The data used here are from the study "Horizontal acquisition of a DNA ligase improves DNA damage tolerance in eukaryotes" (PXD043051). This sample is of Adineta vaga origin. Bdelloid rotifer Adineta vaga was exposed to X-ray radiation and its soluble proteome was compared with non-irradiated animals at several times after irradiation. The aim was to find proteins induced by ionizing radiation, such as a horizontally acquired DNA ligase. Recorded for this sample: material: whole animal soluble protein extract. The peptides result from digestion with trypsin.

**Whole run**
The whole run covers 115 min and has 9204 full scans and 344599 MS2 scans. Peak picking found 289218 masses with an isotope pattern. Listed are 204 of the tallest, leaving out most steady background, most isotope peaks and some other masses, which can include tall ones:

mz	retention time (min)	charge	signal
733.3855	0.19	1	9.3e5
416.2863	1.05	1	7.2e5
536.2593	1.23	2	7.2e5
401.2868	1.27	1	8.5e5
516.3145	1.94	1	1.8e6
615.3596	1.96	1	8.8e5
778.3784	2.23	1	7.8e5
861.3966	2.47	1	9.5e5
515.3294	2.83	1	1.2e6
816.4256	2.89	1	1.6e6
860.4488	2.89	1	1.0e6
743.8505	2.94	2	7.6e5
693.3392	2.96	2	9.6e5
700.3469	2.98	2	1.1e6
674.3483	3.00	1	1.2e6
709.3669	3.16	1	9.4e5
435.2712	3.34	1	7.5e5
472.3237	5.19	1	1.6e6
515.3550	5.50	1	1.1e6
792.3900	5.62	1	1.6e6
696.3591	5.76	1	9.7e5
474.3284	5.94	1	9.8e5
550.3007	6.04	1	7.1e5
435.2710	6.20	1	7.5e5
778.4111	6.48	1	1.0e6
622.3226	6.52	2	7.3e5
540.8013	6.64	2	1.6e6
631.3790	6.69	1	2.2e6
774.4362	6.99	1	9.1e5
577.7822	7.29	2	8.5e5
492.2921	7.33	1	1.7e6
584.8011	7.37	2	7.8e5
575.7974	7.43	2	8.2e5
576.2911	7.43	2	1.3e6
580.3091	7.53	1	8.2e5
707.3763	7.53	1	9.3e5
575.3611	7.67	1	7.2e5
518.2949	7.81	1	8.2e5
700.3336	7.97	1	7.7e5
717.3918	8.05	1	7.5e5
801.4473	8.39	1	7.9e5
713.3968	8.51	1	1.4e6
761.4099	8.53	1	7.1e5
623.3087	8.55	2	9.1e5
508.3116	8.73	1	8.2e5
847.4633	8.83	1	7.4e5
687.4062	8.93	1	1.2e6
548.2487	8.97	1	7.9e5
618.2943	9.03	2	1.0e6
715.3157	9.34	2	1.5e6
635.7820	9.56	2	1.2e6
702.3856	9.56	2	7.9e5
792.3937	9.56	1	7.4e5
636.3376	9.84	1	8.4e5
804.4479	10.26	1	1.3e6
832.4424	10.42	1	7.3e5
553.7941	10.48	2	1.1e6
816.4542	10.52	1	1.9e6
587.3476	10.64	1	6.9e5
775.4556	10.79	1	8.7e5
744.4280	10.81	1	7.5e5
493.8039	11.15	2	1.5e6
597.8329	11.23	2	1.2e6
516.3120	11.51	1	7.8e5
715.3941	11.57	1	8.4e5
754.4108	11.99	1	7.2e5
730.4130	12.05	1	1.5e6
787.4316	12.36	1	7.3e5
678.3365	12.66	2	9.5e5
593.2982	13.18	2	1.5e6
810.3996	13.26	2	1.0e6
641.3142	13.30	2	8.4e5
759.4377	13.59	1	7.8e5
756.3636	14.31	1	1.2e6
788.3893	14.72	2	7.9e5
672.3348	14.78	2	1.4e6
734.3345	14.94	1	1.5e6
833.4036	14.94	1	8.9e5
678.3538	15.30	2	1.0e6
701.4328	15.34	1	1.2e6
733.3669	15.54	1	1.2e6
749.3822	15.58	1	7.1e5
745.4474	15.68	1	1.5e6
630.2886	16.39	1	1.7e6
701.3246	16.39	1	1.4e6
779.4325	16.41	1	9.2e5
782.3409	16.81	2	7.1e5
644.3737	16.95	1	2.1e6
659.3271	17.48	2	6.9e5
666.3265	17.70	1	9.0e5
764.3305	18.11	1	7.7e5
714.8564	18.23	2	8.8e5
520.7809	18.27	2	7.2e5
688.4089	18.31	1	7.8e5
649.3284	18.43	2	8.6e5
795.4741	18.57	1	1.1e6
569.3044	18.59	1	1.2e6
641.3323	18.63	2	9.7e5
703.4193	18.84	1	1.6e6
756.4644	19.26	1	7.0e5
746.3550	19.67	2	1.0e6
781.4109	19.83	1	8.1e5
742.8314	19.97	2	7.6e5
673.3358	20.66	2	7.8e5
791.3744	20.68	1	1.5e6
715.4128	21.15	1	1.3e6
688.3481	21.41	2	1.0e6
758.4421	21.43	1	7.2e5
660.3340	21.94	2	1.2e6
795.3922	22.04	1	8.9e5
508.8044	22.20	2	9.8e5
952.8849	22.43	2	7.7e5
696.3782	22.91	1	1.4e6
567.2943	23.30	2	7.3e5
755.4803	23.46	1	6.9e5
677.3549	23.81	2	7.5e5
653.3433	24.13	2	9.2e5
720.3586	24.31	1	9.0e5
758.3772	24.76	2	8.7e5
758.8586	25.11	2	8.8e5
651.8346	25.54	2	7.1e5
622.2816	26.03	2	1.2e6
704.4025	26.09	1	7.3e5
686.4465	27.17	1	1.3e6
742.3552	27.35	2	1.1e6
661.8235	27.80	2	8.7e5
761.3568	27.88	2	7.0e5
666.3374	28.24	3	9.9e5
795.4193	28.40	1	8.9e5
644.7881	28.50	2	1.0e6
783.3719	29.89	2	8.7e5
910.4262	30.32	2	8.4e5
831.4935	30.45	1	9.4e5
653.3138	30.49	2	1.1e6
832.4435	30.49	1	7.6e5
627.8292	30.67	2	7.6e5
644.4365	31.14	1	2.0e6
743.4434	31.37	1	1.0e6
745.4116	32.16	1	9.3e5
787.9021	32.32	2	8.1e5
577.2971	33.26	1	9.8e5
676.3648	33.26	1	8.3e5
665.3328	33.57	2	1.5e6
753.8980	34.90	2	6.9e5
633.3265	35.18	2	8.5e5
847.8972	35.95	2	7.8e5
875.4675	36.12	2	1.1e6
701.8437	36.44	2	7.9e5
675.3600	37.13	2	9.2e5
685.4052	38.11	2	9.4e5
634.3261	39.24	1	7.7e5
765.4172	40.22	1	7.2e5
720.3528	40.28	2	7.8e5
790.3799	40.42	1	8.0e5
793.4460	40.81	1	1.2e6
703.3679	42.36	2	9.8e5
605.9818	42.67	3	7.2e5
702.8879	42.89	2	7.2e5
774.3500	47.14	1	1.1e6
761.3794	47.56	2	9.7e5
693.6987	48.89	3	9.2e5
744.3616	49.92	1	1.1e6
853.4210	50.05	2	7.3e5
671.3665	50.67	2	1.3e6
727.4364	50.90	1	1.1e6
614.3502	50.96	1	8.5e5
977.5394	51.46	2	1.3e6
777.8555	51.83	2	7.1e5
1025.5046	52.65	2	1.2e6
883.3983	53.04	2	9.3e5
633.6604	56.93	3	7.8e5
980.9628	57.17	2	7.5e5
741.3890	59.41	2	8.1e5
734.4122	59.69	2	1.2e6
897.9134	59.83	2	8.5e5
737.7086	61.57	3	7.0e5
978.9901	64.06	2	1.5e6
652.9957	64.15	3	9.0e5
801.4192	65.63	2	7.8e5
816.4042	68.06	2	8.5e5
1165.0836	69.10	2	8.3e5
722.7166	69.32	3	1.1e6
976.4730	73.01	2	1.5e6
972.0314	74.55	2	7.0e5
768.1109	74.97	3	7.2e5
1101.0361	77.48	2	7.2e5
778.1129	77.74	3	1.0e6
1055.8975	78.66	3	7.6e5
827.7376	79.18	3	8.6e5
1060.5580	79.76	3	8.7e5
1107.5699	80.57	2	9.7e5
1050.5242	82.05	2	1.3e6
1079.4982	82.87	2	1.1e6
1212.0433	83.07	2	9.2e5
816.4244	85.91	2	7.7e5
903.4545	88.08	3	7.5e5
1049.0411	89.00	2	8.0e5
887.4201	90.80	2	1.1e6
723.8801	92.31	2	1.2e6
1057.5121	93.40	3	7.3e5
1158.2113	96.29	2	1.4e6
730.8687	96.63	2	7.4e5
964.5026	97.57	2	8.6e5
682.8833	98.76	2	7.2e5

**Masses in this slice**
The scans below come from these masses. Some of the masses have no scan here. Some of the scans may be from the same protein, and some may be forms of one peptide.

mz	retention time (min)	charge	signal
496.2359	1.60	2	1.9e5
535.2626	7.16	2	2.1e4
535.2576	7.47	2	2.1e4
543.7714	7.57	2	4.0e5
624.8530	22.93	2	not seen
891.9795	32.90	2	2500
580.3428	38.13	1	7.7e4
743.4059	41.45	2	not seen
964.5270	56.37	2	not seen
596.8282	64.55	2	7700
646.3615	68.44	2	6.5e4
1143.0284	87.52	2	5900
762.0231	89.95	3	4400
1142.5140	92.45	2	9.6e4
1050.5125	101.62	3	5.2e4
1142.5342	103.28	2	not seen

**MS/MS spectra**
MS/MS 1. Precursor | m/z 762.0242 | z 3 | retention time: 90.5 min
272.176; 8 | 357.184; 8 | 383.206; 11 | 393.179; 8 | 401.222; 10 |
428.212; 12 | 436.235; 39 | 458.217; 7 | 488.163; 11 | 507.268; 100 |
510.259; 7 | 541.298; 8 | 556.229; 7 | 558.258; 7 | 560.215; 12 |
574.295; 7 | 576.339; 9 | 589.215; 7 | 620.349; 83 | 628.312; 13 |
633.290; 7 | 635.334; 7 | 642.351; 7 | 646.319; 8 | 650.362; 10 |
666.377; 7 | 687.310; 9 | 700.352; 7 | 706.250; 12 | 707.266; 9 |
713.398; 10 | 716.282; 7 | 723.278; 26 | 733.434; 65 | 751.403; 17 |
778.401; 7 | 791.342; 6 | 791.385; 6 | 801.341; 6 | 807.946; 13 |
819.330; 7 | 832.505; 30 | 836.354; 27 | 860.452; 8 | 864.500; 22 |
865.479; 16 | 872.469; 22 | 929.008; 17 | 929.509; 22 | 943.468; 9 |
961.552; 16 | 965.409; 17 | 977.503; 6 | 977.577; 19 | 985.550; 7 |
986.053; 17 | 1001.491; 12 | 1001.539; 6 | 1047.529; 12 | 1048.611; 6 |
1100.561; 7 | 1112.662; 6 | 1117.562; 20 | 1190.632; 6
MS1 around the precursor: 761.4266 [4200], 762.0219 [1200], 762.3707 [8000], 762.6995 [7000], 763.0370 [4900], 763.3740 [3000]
Annotation: y4 at 436.235, y5 at 507.268, y6 at 620.349, y7 at 733.434, y8 at 832.505, y9 at 961.552, y11 at 1190.632, b5 at 560.215, b6 at 723.278, b7 at 836.354, b8 at 965.409, b6-17 at 706.250, b7-17 at 819.330, internal-EEND at 488.163
Rank 1: DGC(cam)LNYIEENDEVLIAGFGR 0.99

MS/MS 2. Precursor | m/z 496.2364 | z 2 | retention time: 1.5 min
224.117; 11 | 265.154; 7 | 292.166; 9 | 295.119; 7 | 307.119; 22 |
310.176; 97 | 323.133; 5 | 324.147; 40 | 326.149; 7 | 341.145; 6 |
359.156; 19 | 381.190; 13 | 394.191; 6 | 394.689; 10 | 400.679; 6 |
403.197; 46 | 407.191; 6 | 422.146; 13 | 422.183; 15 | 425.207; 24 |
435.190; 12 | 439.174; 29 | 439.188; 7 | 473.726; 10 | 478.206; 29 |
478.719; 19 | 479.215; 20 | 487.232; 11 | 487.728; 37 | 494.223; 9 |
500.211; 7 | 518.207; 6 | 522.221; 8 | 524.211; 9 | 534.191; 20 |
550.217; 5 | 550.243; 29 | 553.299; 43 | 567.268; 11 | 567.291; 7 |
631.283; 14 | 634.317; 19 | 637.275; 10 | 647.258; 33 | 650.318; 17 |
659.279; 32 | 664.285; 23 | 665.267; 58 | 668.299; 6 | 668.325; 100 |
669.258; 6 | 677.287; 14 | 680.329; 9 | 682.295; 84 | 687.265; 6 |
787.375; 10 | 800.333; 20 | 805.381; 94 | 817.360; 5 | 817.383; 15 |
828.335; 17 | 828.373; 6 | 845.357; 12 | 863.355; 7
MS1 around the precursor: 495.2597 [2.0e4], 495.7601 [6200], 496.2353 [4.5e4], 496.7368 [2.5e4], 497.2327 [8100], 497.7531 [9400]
Annotation: y2 at 310.176, y3 at 425.207, y4 at 553.299, y5 at 668.325, y6 at 805.381, y6^2 at 403.197, b2 at 324.147, b3 at 439.174, b4 at 567.268, b5 at 682.295, b6 at 845.357, y2-18 at 292.166, y3-18 at 407.191, y5-18 at 650.318, y5-17^2 at 326.149, y6-18 at 787.375, y6-18^2 at 394.191, b4-17 at 550.243, b5-18 at 664.285, b5-17 at 665.267, b6-17 at 828.335, a6 at 817.360, p-18^2 at 487.232, p-17^2 at 487.728, internal-DKD at 359.156, internal-HDK at 381.190, internal-DKDY at 522.221
Rank 1: WHDKDYK 0.99

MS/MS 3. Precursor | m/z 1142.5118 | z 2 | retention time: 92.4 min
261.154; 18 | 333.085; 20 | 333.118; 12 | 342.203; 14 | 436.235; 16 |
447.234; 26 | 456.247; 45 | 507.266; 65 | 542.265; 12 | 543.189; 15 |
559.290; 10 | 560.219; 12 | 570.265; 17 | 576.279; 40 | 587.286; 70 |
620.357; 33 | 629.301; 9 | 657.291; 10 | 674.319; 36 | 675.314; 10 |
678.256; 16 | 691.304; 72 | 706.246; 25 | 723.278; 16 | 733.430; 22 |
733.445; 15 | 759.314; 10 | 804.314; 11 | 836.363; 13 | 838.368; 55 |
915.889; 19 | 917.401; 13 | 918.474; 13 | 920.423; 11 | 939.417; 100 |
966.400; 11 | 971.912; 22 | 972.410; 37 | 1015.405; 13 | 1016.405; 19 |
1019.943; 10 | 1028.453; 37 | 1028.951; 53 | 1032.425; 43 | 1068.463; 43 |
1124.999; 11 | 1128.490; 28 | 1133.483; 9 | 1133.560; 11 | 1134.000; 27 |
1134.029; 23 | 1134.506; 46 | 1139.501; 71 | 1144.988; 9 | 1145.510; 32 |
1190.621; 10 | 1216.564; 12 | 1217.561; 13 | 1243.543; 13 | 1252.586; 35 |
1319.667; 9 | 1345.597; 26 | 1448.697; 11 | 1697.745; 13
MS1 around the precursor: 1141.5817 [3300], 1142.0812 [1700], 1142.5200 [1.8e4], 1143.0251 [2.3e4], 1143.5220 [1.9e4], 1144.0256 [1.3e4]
The same neutral mass as scan 1, in a different charge state, but 2 min later. The peaks in common include scan 1's b5, b6, b7, y4, y5, y6, y7 and y11.
Annotation: y4 at 436.235, y5 at 507.266, y6 at 620.357, y7 at 733.430, y11 at 1190.621, y12 at 1319.667, y13 at 1448.697, b3 at 333.085, b5 at 560.219, b6 at 723.278, b7 at 836.363, b5-17 at 543.189, b6-17 at 706.246, p-17^2 at 1134.029
Rank 1: DGC(cam)LNYIEENDEVLIAGFGR 0.90

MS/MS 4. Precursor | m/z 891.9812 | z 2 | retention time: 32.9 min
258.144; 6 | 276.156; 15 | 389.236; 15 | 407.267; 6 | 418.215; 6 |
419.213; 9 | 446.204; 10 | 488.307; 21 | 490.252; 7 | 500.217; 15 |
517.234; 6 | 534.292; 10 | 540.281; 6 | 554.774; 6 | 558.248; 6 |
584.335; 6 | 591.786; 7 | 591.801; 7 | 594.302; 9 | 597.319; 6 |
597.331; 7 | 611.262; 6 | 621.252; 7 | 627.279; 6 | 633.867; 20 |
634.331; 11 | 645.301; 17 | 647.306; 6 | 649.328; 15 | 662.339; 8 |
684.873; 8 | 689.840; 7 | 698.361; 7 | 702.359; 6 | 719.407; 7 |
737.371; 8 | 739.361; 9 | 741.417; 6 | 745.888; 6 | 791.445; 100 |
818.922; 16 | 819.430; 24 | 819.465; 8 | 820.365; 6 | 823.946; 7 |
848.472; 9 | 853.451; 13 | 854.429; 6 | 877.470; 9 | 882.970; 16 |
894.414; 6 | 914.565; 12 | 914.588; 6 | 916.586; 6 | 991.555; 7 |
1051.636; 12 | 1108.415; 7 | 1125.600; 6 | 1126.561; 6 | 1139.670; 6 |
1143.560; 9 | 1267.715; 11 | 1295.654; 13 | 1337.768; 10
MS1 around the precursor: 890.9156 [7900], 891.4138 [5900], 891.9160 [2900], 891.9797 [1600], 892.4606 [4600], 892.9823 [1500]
Annotation: y2 at 276.156, y3 at 389.236, y4 at 488.307, y8 at 914.565, y9 at 1051.636, y12^2 at 633.867, y13 at 1337.768, y15^2 at 791.445, y16^2 at 848.472, b4 at 446.204, b5 at 517.234, b7 at 645.301, b12^2 at 591.786, b13 at 1295.654, b16^2 at 818.922, y2-18 at 258.144, b5-17 at 500.217, b7-18 at 627.279, b15-17^2 at 745.888, p-18^2 at 882.970, b16^2 isotope at 819.430
Rank 1: SNPFAGASHAK(cam)GIVLEK 0.70

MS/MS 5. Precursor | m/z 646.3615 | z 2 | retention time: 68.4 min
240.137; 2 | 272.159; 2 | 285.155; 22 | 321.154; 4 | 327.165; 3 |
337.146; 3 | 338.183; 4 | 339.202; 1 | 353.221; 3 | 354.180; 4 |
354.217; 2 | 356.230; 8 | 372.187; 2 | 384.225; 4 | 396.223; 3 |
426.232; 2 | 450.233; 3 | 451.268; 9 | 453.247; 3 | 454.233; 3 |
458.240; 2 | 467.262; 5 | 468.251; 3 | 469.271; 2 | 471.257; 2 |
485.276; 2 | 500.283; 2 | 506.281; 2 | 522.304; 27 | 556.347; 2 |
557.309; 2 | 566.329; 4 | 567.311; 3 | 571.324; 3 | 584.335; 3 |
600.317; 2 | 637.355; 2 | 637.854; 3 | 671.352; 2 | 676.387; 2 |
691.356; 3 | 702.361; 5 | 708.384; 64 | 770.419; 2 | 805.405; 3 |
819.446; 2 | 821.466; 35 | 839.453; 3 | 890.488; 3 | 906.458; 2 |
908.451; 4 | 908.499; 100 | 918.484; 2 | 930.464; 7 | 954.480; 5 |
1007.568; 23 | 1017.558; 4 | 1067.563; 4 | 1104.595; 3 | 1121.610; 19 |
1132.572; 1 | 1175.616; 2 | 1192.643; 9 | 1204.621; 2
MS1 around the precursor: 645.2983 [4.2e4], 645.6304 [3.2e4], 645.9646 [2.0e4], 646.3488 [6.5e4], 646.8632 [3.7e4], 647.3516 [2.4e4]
Annotation: y2 at 338.183, y3 at 451.268, y4 at 522.304, y5 at 708.384, y6 at 821.466, y7 at 908.499, y8 at 1007.568, y9 at 1121.610, y10 at 1192.643, b3 at 285.155, b4 at 384.225, b5 at 471.257, b6 at 584.335, b7 at 770.419, y2-17 at 321.154, y5-17 at 691.356, y7-18 at 890.488, y9-17 at 1104.595, y10-17 at 1175.616, b5-18 at 453.247, b5-17 at 454.233, b6-18 at 566.329, b6-17 at 567.311, a4 at 356.230, a6 at 556.347, p-18^2 at 637.355, p-17^2 at 637.854, internal-ANVS at 372.187, internal-SLWA at 458.240
Rank 1: VANVSLWALYR 0.99

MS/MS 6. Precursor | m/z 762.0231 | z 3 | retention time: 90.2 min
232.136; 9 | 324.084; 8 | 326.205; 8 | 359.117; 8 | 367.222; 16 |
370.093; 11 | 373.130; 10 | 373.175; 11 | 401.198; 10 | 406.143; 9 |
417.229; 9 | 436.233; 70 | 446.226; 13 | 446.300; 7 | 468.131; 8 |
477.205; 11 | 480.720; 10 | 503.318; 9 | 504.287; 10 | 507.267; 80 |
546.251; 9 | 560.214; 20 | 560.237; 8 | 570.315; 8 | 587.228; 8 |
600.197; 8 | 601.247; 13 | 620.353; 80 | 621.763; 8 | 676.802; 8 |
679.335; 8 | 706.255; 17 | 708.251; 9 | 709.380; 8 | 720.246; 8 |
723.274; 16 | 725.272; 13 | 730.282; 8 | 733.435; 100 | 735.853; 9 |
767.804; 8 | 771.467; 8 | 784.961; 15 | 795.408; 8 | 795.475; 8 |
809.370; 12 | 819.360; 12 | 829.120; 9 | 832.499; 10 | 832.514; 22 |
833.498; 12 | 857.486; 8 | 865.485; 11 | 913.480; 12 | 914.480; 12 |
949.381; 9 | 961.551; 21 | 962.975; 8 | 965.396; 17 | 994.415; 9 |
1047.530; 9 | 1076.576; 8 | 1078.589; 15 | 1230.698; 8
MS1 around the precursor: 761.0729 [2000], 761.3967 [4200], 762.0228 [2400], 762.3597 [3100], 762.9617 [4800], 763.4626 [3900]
The same precursor as scan 1 and at about the same time. Shared peaks include that scan's b6, b8, y4, y5, y6, y7, y8 and y9.
Annotation: y2 at 232.136, y4 at 436.233, y5 at 507.267, y6 at 620.353, y7 at 733.435, y7^2 at 367.222, y8 at 832.499, y9 at 961.551, y10 at 1076.576, b5 at 560.214, b6 at 723.274, b8 at 965.396, b6-17 at 706.255, internal-END at 359.117
Rank 1: DGC(cam)LNYIEENDEVLIAGFGR 0.99

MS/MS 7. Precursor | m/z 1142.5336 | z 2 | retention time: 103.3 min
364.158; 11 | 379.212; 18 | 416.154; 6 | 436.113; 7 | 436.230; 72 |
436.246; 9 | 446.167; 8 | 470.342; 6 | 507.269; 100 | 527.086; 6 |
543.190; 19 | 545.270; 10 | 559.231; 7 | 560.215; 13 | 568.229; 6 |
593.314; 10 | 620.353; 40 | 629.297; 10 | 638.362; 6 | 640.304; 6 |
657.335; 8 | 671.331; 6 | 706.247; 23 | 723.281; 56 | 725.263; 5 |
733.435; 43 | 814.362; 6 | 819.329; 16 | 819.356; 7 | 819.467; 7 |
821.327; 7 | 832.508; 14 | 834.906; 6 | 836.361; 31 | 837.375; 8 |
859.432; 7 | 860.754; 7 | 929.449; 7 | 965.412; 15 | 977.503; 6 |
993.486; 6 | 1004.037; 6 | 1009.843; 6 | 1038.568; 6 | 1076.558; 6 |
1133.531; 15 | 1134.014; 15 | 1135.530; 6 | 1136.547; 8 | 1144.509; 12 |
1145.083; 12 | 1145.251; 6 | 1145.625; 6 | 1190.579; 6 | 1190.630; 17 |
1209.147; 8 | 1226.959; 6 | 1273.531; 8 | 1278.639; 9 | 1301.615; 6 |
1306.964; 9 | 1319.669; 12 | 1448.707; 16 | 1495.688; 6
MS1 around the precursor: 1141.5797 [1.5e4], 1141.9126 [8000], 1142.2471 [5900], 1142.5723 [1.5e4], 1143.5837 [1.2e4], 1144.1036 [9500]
The same neutral mass as scan 1, at another charge, but 13 min later. Shared peaks include scan 1's b7, b8, y4, y5, y6, y7, y8 and y11.
Annotation: y3 at 379.212, y4 at 436.230, y5 at 507.269, y6 at 620.353, y7 at 733.435, y8 at 832.508, y10 at 1076.558, y11 at 1190.630, y12 at 1319.669, y13 at 1448.707, b4 at 446.167, b5 at 560.215, b6 at 723.281, b7 at 836.361, b8 at 965.412, b5-17 at 543.190, b6-17 at 706.247, b7-17 at 819.329, p-18^2 at 1133.531, p-17^2 at 1134.014
Rank 1: DGC(cam)LNYIEENDEVLIAGFGR 0.99

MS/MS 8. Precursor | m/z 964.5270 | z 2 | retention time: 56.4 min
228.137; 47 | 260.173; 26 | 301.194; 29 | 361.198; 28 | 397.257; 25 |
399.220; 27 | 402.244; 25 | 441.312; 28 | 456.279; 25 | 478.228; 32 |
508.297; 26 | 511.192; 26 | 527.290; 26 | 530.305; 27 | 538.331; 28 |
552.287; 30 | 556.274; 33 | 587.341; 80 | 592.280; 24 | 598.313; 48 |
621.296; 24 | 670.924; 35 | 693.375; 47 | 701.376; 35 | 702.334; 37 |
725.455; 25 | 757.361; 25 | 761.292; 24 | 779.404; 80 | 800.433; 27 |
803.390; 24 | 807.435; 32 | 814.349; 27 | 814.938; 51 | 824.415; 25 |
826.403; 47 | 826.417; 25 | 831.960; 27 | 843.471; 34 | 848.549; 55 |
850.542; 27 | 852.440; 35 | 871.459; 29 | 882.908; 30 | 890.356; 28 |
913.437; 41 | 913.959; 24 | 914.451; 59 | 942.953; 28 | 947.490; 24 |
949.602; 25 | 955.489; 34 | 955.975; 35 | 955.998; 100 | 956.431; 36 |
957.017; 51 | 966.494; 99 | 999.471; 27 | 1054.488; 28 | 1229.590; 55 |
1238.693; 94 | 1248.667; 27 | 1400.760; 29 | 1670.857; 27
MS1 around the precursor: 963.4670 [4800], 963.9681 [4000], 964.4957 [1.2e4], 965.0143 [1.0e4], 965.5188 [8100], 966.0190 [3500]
Annotation: no assignments
Rank 1: none found

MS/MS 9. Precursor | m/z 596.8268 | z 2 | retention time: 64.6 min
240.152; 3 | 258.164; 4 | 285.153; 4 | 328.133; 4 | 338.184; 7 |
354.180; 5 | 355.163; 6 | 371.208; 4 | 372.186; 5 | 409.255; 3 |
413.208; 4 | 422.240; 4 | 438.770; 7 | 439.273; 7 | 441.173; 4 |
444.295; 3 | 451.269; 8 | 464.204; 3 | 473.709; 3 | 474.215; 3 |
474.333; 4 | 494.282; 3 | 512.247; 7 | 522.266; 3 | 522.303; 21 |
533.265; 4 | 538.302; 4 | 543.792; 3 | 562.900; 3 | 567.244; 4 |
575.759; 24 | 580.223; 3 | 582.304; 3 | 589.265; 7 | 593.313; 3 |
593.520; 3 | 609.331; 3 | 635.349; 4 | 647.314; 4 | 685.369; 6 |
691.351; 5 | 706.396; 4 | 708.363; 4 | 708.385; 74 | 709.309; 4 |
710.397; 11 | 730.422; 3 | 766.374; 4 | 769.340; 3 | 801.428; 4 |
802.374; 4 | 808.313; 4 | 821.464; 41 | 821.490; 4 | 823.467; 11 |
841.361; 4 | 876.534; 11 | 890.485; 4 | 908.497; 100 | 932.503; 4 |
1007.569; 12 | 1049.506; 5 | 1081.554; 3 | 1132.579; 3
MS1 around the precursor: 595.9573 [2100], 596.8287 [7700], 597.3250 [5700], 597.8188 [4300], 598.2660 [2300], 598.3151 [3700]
Against scan 5, this peptide measures about 99.07 Da lighter. The peaks in common include scan 5's y2, y3, y4, y5, y6, y7 and y8. Moved by the same mass: that scan's b4 to 285.153 (b3 here), b5 to 372.186 (b4 here).
Annotation: y2 at 338.184, y3 at 451.269, y4 at 522.303, y5 at 708.385, y6 at 821.464, y7 at 908.497, y8 at 1007.569, b3 at 285.153, b4 at 372.186, y5-17 at 691.351, y7-18 at 890.485, b4-18 at 354.180, b4-17 at 355.163, internal-LWA at 371.208
Rank 1: ANVSLWALYR 0.99

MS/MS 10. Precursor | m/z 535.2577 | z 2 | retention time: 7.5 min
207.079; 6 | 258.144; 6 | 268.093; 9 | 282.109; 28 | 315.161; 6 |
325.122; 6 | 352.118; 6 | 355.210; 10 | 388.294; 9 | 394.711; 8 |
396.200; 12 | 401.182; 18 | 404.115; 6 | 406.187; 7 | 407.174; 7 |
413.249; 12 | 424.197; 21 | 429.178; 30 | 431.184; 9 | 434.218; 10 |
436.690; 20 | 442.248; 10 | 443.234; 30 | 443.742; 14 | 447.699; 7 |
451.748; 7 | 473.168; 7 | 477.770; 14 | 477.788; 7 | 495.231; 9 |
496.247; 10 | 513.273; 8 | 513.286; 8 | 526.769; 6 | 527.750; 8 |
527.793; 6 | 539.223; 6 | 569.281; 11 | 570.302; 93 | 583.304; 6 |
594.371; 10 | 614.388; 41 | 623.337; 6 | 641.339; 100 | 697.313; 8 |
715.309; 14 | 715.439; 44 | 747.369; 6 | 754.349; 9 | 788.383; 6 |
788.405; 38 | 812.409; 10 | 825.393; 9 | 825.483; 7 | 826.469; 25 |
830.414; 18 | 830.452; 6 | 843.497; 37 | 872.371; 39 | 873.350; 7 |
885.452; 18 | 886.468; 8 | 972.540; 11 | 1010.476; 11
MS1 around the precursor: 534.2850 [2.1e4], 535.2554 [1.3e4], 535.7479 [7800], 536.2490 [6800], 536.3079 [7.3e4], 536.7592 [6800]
Annotation: y3 at 355.210, y4 at 442.248, y5 at 513.273, y6 at 570.302, y7 at 641.339, y8 at 788.405, y8^2 at 394.711, y9 at 885.452, y9^2 at 443.234, b3 at 282.109, b4 at 429.178, b8 at 715.309, y5-17 at 496.247, y7-18 at 623.337, b6-18 at 539.223, a4 at 401.182
Rank 1: SN(-nh3)PFAGASHAK 0.75

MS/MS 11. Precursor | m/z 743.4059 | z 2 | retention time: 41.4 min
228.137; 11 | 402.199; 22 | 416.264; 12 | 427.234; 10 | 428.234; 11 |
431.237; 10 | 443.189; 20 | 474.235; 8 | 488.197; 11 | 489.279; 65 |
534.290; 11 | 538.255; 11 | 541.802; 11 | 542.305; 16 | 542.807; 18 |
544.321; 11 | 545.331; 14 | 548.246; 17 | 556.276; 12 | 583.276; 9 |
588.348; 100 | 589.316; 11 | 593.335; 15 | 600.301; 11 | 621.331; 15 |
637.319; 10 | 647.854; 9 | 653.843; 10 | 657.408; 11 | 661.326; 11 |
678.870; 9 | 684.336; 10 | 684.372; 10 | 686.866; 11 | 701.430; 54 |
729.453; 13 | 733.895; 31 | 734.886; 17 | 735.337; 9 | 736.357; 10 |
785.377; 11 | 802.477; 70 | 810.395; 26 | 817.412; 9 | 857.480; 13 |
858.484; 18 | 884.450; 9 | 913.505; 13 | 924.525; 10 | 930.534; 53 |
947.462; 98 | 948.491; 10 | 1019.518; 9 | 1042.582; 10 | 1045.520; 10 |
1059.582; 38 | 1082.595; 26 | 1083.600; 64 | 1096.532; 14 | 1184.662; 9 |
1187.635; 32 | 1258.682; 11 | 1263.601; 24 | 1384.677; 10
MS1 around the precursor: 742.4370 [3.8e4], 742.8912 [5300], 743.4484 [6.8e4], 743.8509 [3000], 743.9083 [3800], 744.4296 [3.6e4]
Annotation: y4 at 489.279, y5 at 588.348, y6 at 701.430, y7 at 802.477, y8 at 930.534, y9 at 1059.582, y10 at 1187.635, y11 at 1258.682, y12^2 at 686.866, b2 at 228.137, b4 at 427.234, b5 at 556.276, b6 at 684.336, b7 at 785.377, y8-17 at 913.505, y11-17^2 at 621.331, b5-18 at 538.255, p-17^2 at 734.886, internal-NAQE at 443.189
Rank 1: INAQEQTIVSLNR 0.99
Likely co-fragmented peptide: TAQTPQEAIQQLR, 2+, precursor 742.40. Ions: b4 at 402.199, y3 at 416.264, y4 at 544.321, y5 at 657.408, y9 at 1082.595

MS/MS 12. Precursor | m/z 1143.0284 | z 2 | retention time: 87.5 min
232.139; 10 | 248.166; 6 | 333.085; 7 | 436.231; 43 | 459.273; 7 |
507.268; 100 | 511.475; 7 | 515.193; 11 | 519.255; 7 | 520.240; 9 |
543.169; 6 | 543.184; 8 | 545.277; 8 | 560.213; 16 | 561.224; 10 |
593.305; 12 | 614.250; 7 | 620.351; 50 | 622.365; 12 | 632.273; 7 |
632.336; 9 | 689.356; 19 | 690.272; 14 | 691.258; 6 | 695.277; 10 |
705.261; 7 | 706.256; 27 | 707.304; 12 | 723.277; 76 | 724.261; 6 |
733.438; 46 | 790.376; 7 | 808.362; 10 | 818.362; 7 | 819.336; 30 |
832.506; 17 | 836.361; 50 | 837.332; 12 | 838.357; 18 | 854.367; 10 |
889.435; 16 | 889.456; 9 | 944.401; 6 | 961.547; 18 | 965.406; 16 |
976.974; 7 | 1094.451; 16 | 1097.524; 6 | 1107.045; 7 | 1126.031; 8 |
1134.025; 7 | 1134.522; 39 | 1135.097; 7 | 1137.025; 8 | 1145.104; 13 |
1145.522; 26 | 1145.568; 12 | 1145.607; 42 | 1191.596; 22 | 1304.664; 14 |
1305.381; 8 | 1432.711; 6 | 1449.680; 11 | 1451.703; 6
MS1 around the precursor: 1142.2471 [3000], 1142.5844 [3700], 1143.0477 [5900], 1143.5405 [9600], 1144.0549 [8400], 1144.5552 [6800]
Relative to scan 7, this peptide measures about 0.99 Da heavier. Recurring here: scan 7's b6, b7, b8, y4, y5, y6, y7 and y8. Moved by the same mass: scan 7's y11 to 1191.596, y13 to 1449.680.
Annotation: y2 at 232.139, y4 at 436.231, y5 at 507.268, y6 at 620.351, y7 at 733.438, y8 at 832.506, y9 at 961.547, y11 at 1191.596, y13 at 1449.680, y17^2 at 976.974, b3 at 333.085, b5 at 560.213, b6 at 723.277, b7 at 836.361, b8 at 965.406, b9 at 1094.451, b5-17 at 543.184, b6-18 at 705.261, b6-17 at 706.256, b7-18 at 818.362, b7-17 at 819.336, a6 at 695.277, a7 at 808.362, p-18^2 at 1134.025, p-17^2 at 1134.522, internal-NYIE at 520.240
Rank 1: DGC(cam)LNYIEEN(deam)DEVLIAGFGR 0.95

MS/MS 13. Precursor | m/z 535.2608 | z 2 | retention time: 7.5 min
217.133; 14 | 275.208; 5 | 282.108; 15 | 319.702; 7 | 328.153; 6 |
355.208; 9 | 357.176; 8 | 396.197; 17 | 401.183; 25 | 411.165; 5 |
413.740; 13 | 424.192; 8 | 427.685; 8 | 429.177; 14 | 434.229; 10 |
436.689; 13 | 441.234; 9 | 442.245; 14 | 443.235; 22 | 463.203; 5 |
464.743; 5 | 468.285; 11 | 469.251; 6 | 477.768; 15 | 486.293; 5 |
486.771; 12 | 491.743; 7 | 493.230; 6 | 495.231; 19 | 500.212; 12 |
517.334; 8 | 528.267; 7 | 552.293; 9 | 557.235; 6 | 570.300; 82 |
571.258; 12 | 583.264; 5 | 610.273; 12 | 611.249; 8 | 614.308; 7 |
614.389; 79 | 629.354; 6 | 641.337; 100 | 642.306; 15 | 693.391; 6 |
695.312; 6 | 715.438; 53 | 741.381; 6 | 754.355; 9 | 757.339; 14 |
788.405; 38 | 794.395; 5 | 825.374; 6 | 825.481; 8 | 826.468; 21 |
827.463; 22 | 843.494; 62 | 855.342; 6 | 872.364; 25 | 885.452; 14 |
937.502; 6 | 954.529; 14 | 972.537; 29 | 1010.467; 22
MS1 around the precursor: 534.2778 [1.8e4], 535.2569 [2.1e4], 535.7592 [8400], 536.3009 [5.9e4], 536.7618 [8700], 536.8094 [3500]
Annotation: y3 at 355.208, y4 at 442.245, y6 at 570.300, y7 at 641.337, y8 at 788.405, y9 at 885.452, y9^2 at 443.235, y10^2 at 491.743, b3 at 282.108, b4 at 429.177, b5 at 500.212, b6 at 557.235, y6-18 at 552.293, y9-18^2 at 434.229, b4-18 at 411.165, b7-17 at 611.249, a4 at 401.183
Rank 1: SN(-nh3)PFAGASHAK 0.75

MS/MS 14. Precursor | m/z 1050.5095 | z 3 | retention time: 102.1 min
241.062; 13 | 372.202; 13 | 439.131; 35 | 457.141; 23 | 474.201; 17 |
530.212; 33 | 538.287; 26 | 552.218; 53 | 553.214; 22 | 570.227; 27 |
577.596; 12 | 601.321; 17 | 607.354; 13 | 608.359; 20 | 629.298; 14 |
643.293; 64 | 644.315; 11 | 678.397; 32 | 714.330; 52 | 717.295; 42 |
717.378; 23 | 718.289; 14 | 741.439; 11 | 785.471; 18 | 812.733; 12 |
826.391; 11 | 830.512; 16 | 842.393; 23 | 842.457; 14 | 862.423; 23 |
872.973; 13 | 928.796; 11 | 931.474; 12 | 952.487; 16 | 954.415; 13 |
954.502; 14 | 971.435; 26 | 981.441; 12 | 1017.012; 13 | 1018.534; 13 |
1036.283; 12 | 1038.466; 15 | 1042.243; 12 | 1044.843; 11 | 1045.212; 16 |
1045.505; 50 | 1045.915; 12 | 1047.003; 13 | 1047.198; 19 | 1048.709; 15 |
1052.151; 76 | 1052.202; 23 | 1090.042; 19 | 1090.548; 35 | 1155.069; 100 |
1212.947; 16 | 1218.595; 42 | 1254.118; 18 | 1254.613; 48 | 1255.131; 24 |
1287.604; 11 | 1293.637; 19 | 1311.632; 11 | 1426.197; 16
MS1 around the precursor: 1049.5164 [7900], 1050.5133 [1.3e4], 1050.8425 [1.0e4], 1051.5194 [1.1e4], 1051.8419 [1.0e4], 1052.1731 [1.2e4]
Annotation: y4 at 538.287, y16^2 at 952.487, y18^2 at 1090.042, y20^2 at 1218.595, y21^2 at 1254.118, b5 at 530.212, b6 at 643.293, b7 at 714.330, b8 at 842.393, b9 at 971.435, b9-17 at 954.415, p-17^3 at 1044.843, y18^2 isotope at 1090.548, y21^2 isotope at 1254.613
Rank 1: ADLDDLAQEFQC(cam)NTQELLHTVVALYDK 0.90

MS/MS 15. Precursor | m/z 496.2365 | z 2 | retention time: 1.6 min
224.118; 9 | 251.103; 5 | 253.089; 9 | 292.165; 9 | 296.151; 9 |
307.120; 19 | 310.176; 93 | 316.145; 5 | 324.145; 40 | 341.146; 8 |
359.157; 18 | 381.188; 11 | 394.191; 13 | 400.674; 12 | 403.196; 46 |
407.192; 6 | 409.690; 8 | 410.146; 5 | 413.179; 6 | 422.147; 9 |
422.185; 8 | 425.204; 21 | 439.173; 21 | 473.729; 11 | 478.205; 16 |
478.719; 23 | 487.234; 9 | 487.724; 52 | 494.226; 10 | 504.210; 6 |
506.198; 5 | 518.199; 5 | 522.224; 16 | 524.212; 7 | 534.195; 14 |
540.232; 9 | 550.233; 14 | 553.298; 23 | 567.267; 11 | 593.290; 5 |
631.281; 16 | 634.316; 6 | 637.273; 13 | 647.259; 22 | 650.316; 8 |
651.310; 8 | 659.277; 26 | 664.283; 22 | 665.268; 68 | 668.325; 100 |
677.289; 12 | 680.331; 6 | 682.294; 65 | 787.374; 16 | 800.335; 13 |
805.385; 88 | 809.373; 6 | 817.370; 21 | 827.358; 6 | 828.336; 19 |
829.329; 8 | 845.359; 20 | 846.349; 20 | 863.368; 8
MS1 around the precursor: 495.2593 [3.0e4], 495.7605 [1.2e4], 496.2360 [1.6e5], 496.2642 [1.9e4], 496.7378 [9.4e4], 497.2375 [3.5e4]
Same precursor as scan 2 and at about the same time. Recurring here: that scan's b5, b6, y2, y3, y4, y5, y6 and y6^2.
Annotation: y2 at 310.176, y3 at 425.204, y4 at 553.298, y5 at 668.325, y6 at 805.385, y6^2 at 403.196, b2 at 324.145, b3 at 439.173, b4 at 567.267, b5 at 682.294, b6 at 845.359, y2-18 at 292.165, y3-18 at 407.192, y5-18 at 650.316, y6-18 at 787.374, y6-18^2 at 394.191, b5-18 at 664.283, b5-17 at 665.268, b6-17 at 828.336, a2 at 296.151, p-18^2 at 487.234, p-17^2 at 487.724, internal-DKD at 359.157, internal-HDK at 381.188
Rank 1: WHDKDYK 0.99

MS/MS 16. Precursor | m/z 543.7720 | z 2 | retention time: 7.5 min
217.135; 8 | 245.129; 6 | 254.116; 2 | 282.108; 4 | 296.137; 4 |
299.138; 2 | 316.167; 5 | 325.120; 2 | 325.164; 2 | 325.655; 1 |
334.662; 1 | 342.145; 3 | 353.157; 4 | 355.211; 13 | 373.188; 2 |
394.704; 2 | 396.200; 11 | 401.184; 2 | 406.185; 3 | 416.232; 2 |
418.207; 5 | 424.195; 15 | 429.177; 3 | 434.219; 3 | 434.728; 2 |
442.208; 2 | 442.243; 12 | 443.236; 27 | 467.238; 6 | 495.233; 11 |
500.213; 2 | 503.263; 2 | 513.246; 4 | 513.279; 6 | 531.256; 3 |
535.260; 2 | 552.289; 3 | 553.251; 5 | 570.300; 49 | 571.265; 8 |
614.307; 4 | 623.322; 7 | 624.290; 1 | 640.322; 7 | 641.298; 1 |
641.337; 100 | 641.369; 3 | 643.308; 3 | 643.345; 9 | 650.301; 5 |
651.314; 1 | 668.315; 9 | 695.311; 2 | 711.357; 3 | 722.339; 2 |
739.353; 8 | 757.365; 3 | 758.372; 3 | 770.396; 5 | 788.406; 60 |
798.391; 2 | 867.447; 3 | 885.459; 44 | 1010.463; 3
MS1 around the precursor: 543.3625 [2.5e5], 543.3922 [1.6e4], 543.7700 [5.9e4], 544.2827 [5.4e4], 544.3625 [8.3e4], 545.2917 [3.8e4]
Annotation: y3 at 355.211, y4 at 442.243, y5 at 513.279, y6 at 570.300, y7 at 641.337, y8 at 788.406, y8^2 at 394.704, y9 at 885.459, y9^2 at 443.236, b3 at 299.138, y6-18 at 552.289, y7-18 at 623.322, y8-18 at 770.396, y9-18 at 867.447, b3-17 at 282.108, b4-17 at 429.177, b5-17 at 500.213, p-17^2 at 535.260, internal-PF-28 at 217.135, internal-PF at 245.129, internal-ASH at 296.137, internal-PFA at 316.167, internal-GASH at 353.157, internal-PFAG at 373.188, internal-PFAGAS at 531.256
Rank 1: SNPFAGASHAK 0.99

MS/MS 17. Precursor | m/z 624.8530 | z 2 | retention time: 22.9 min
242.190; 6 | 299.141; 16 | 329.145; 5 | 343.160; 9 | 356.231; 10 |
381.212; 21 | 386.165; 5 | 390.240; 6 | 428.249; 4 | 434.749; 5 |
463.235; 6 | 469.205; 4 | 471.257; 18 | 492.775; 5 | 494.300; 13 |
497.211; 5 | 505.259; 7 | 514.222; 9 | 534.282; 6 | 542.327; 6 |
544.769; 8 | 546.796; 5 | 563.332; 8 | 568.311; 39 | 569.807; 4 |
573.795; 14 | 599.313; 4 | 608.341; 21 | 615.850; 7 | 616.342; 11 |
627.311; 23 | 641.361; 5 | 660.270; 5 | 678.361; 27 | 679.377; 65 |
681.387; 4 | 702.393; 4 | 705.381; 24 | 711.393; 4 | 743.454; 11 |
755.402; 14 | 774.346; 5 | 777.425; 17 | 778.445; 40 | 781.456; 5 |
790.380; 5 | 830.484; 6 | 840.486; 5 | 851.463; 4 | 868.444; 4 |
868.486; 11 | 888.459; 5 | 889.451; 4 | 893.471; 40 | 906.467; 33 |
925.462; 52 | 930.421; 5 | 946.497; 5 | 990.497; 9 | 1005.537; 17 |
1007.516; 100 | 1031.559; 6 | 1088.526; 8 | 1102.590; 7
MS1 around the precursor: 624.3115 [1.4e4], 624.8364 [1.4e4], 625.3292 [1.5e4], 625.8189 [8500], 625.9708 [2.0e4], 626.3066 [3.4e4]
Annotation: y3 at 381.212, y4 at 494.300, y8 at 906.467, y9 at 1007.516, y10^2 at 568.311, b2 at 242.190, b7 at 755.402, b8 at 868.486, b8^2 at 434.749, b9 at 1031.559, b10 at 1102.590, y5-17 at 534.282, y8-18 at 888.459, y8-17 at 889.451, y9-17 at 990.497, b8-17 at 851.463, p-18^2 at 615.850, p-17^2 at 616.342
Rank 1: LKTE(-h2o)MIGLYAK 0.30

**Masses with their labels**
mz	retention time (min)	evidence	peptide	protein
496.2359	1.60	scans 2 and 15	WHDKDYK	Small ribosomal subunit protein uS12 (A0A815JT68)
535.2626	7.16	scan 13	SN(-nh3)PFAGASHAK (uncertain)	Small ribosomal subunit protein uS12 (A0A815JT68), if the peptide is right
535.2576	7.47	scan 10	SN(-nh3)PFAGASHAK (uncertain)	Small ribosomal subunit protein uS12 (A0A815JT68), if the peptide is right
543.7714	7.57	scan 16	SNPFAGASHAK	Small ribosomal subunit protein uS12 (A0A815JT68)
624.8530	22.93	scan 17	LKTE(-h2o)MIGLYAK (only a guess)	N-acetyltransferase domain-containing protein (A0A813UET4), if the peptide is right
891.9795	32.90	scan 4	SNPFAGASHAK(cam)GIVLEK (uncertain)	Small ribosomal subunit protein uS12 (A0A815JT68), if the peptide is right
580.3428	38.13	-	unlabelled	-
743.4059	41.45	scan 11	INAQEQTIVSLNR	N-acetyltransferase domain-containing protein (A0A813UET4)
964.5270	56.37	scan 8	unlabelled	-
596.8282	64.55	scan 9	ANVSLWALYR	Small ribosomal subunit protein uS12 (A0A815JT68)
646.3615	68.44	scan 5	VANVSLWALYR	Small ribosomal subunit protein uS12 (A0A815JT68)
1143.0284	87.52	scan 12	DGC(cam)LNYIEEN(deam)DEVLIAGFGR	Small ribosomal subunit protein uS12 (A0A815JT68)
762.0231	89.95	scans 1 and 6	DGC(cam)LNYIEENDEVLIAGFGR	Small ribosomal subunit protein uS12 (A0A815JT68)
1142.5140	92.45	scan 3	DGC(cam)LNYIEENDEVLIAGFGR	Small ribosomal subunit protein uS12 (A0A815JT68)
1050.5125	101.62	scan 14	ADLDDLAQEFQC(cam)NTQELLHTVVALYDK	N-acetyltransferase domain-containing protein (A0A813UET4)
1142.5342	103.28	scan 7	DGC(cam)LNYIEENDEVLIAGFGR	Small ribosomal subunit protein uS12 (A0A815JT68)

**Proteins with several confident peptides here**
- Scans 1, 2, 3, 5, 6, 7, 9, 12, 15 and 16: 5 peptides of Small ribosomal subunit protein uS12 (EDS130_LOCUS35232, A0A815JT68, Adineta ricciae). These scans cover residues 22-28, 38-48, 88-107 and 154-164 of its 172 residues. Scans 4, 10 and 13 may belong here too.
- Scans 11 and 14: 2 peptides of N-acetyltransferase domain-containing protein (EDS130_LOCUS5929, A0A813UET4, Adineta ricciae). These scans cover residues 49-75 and 347-359 of its 587 residues. Scan 17 may belong here too.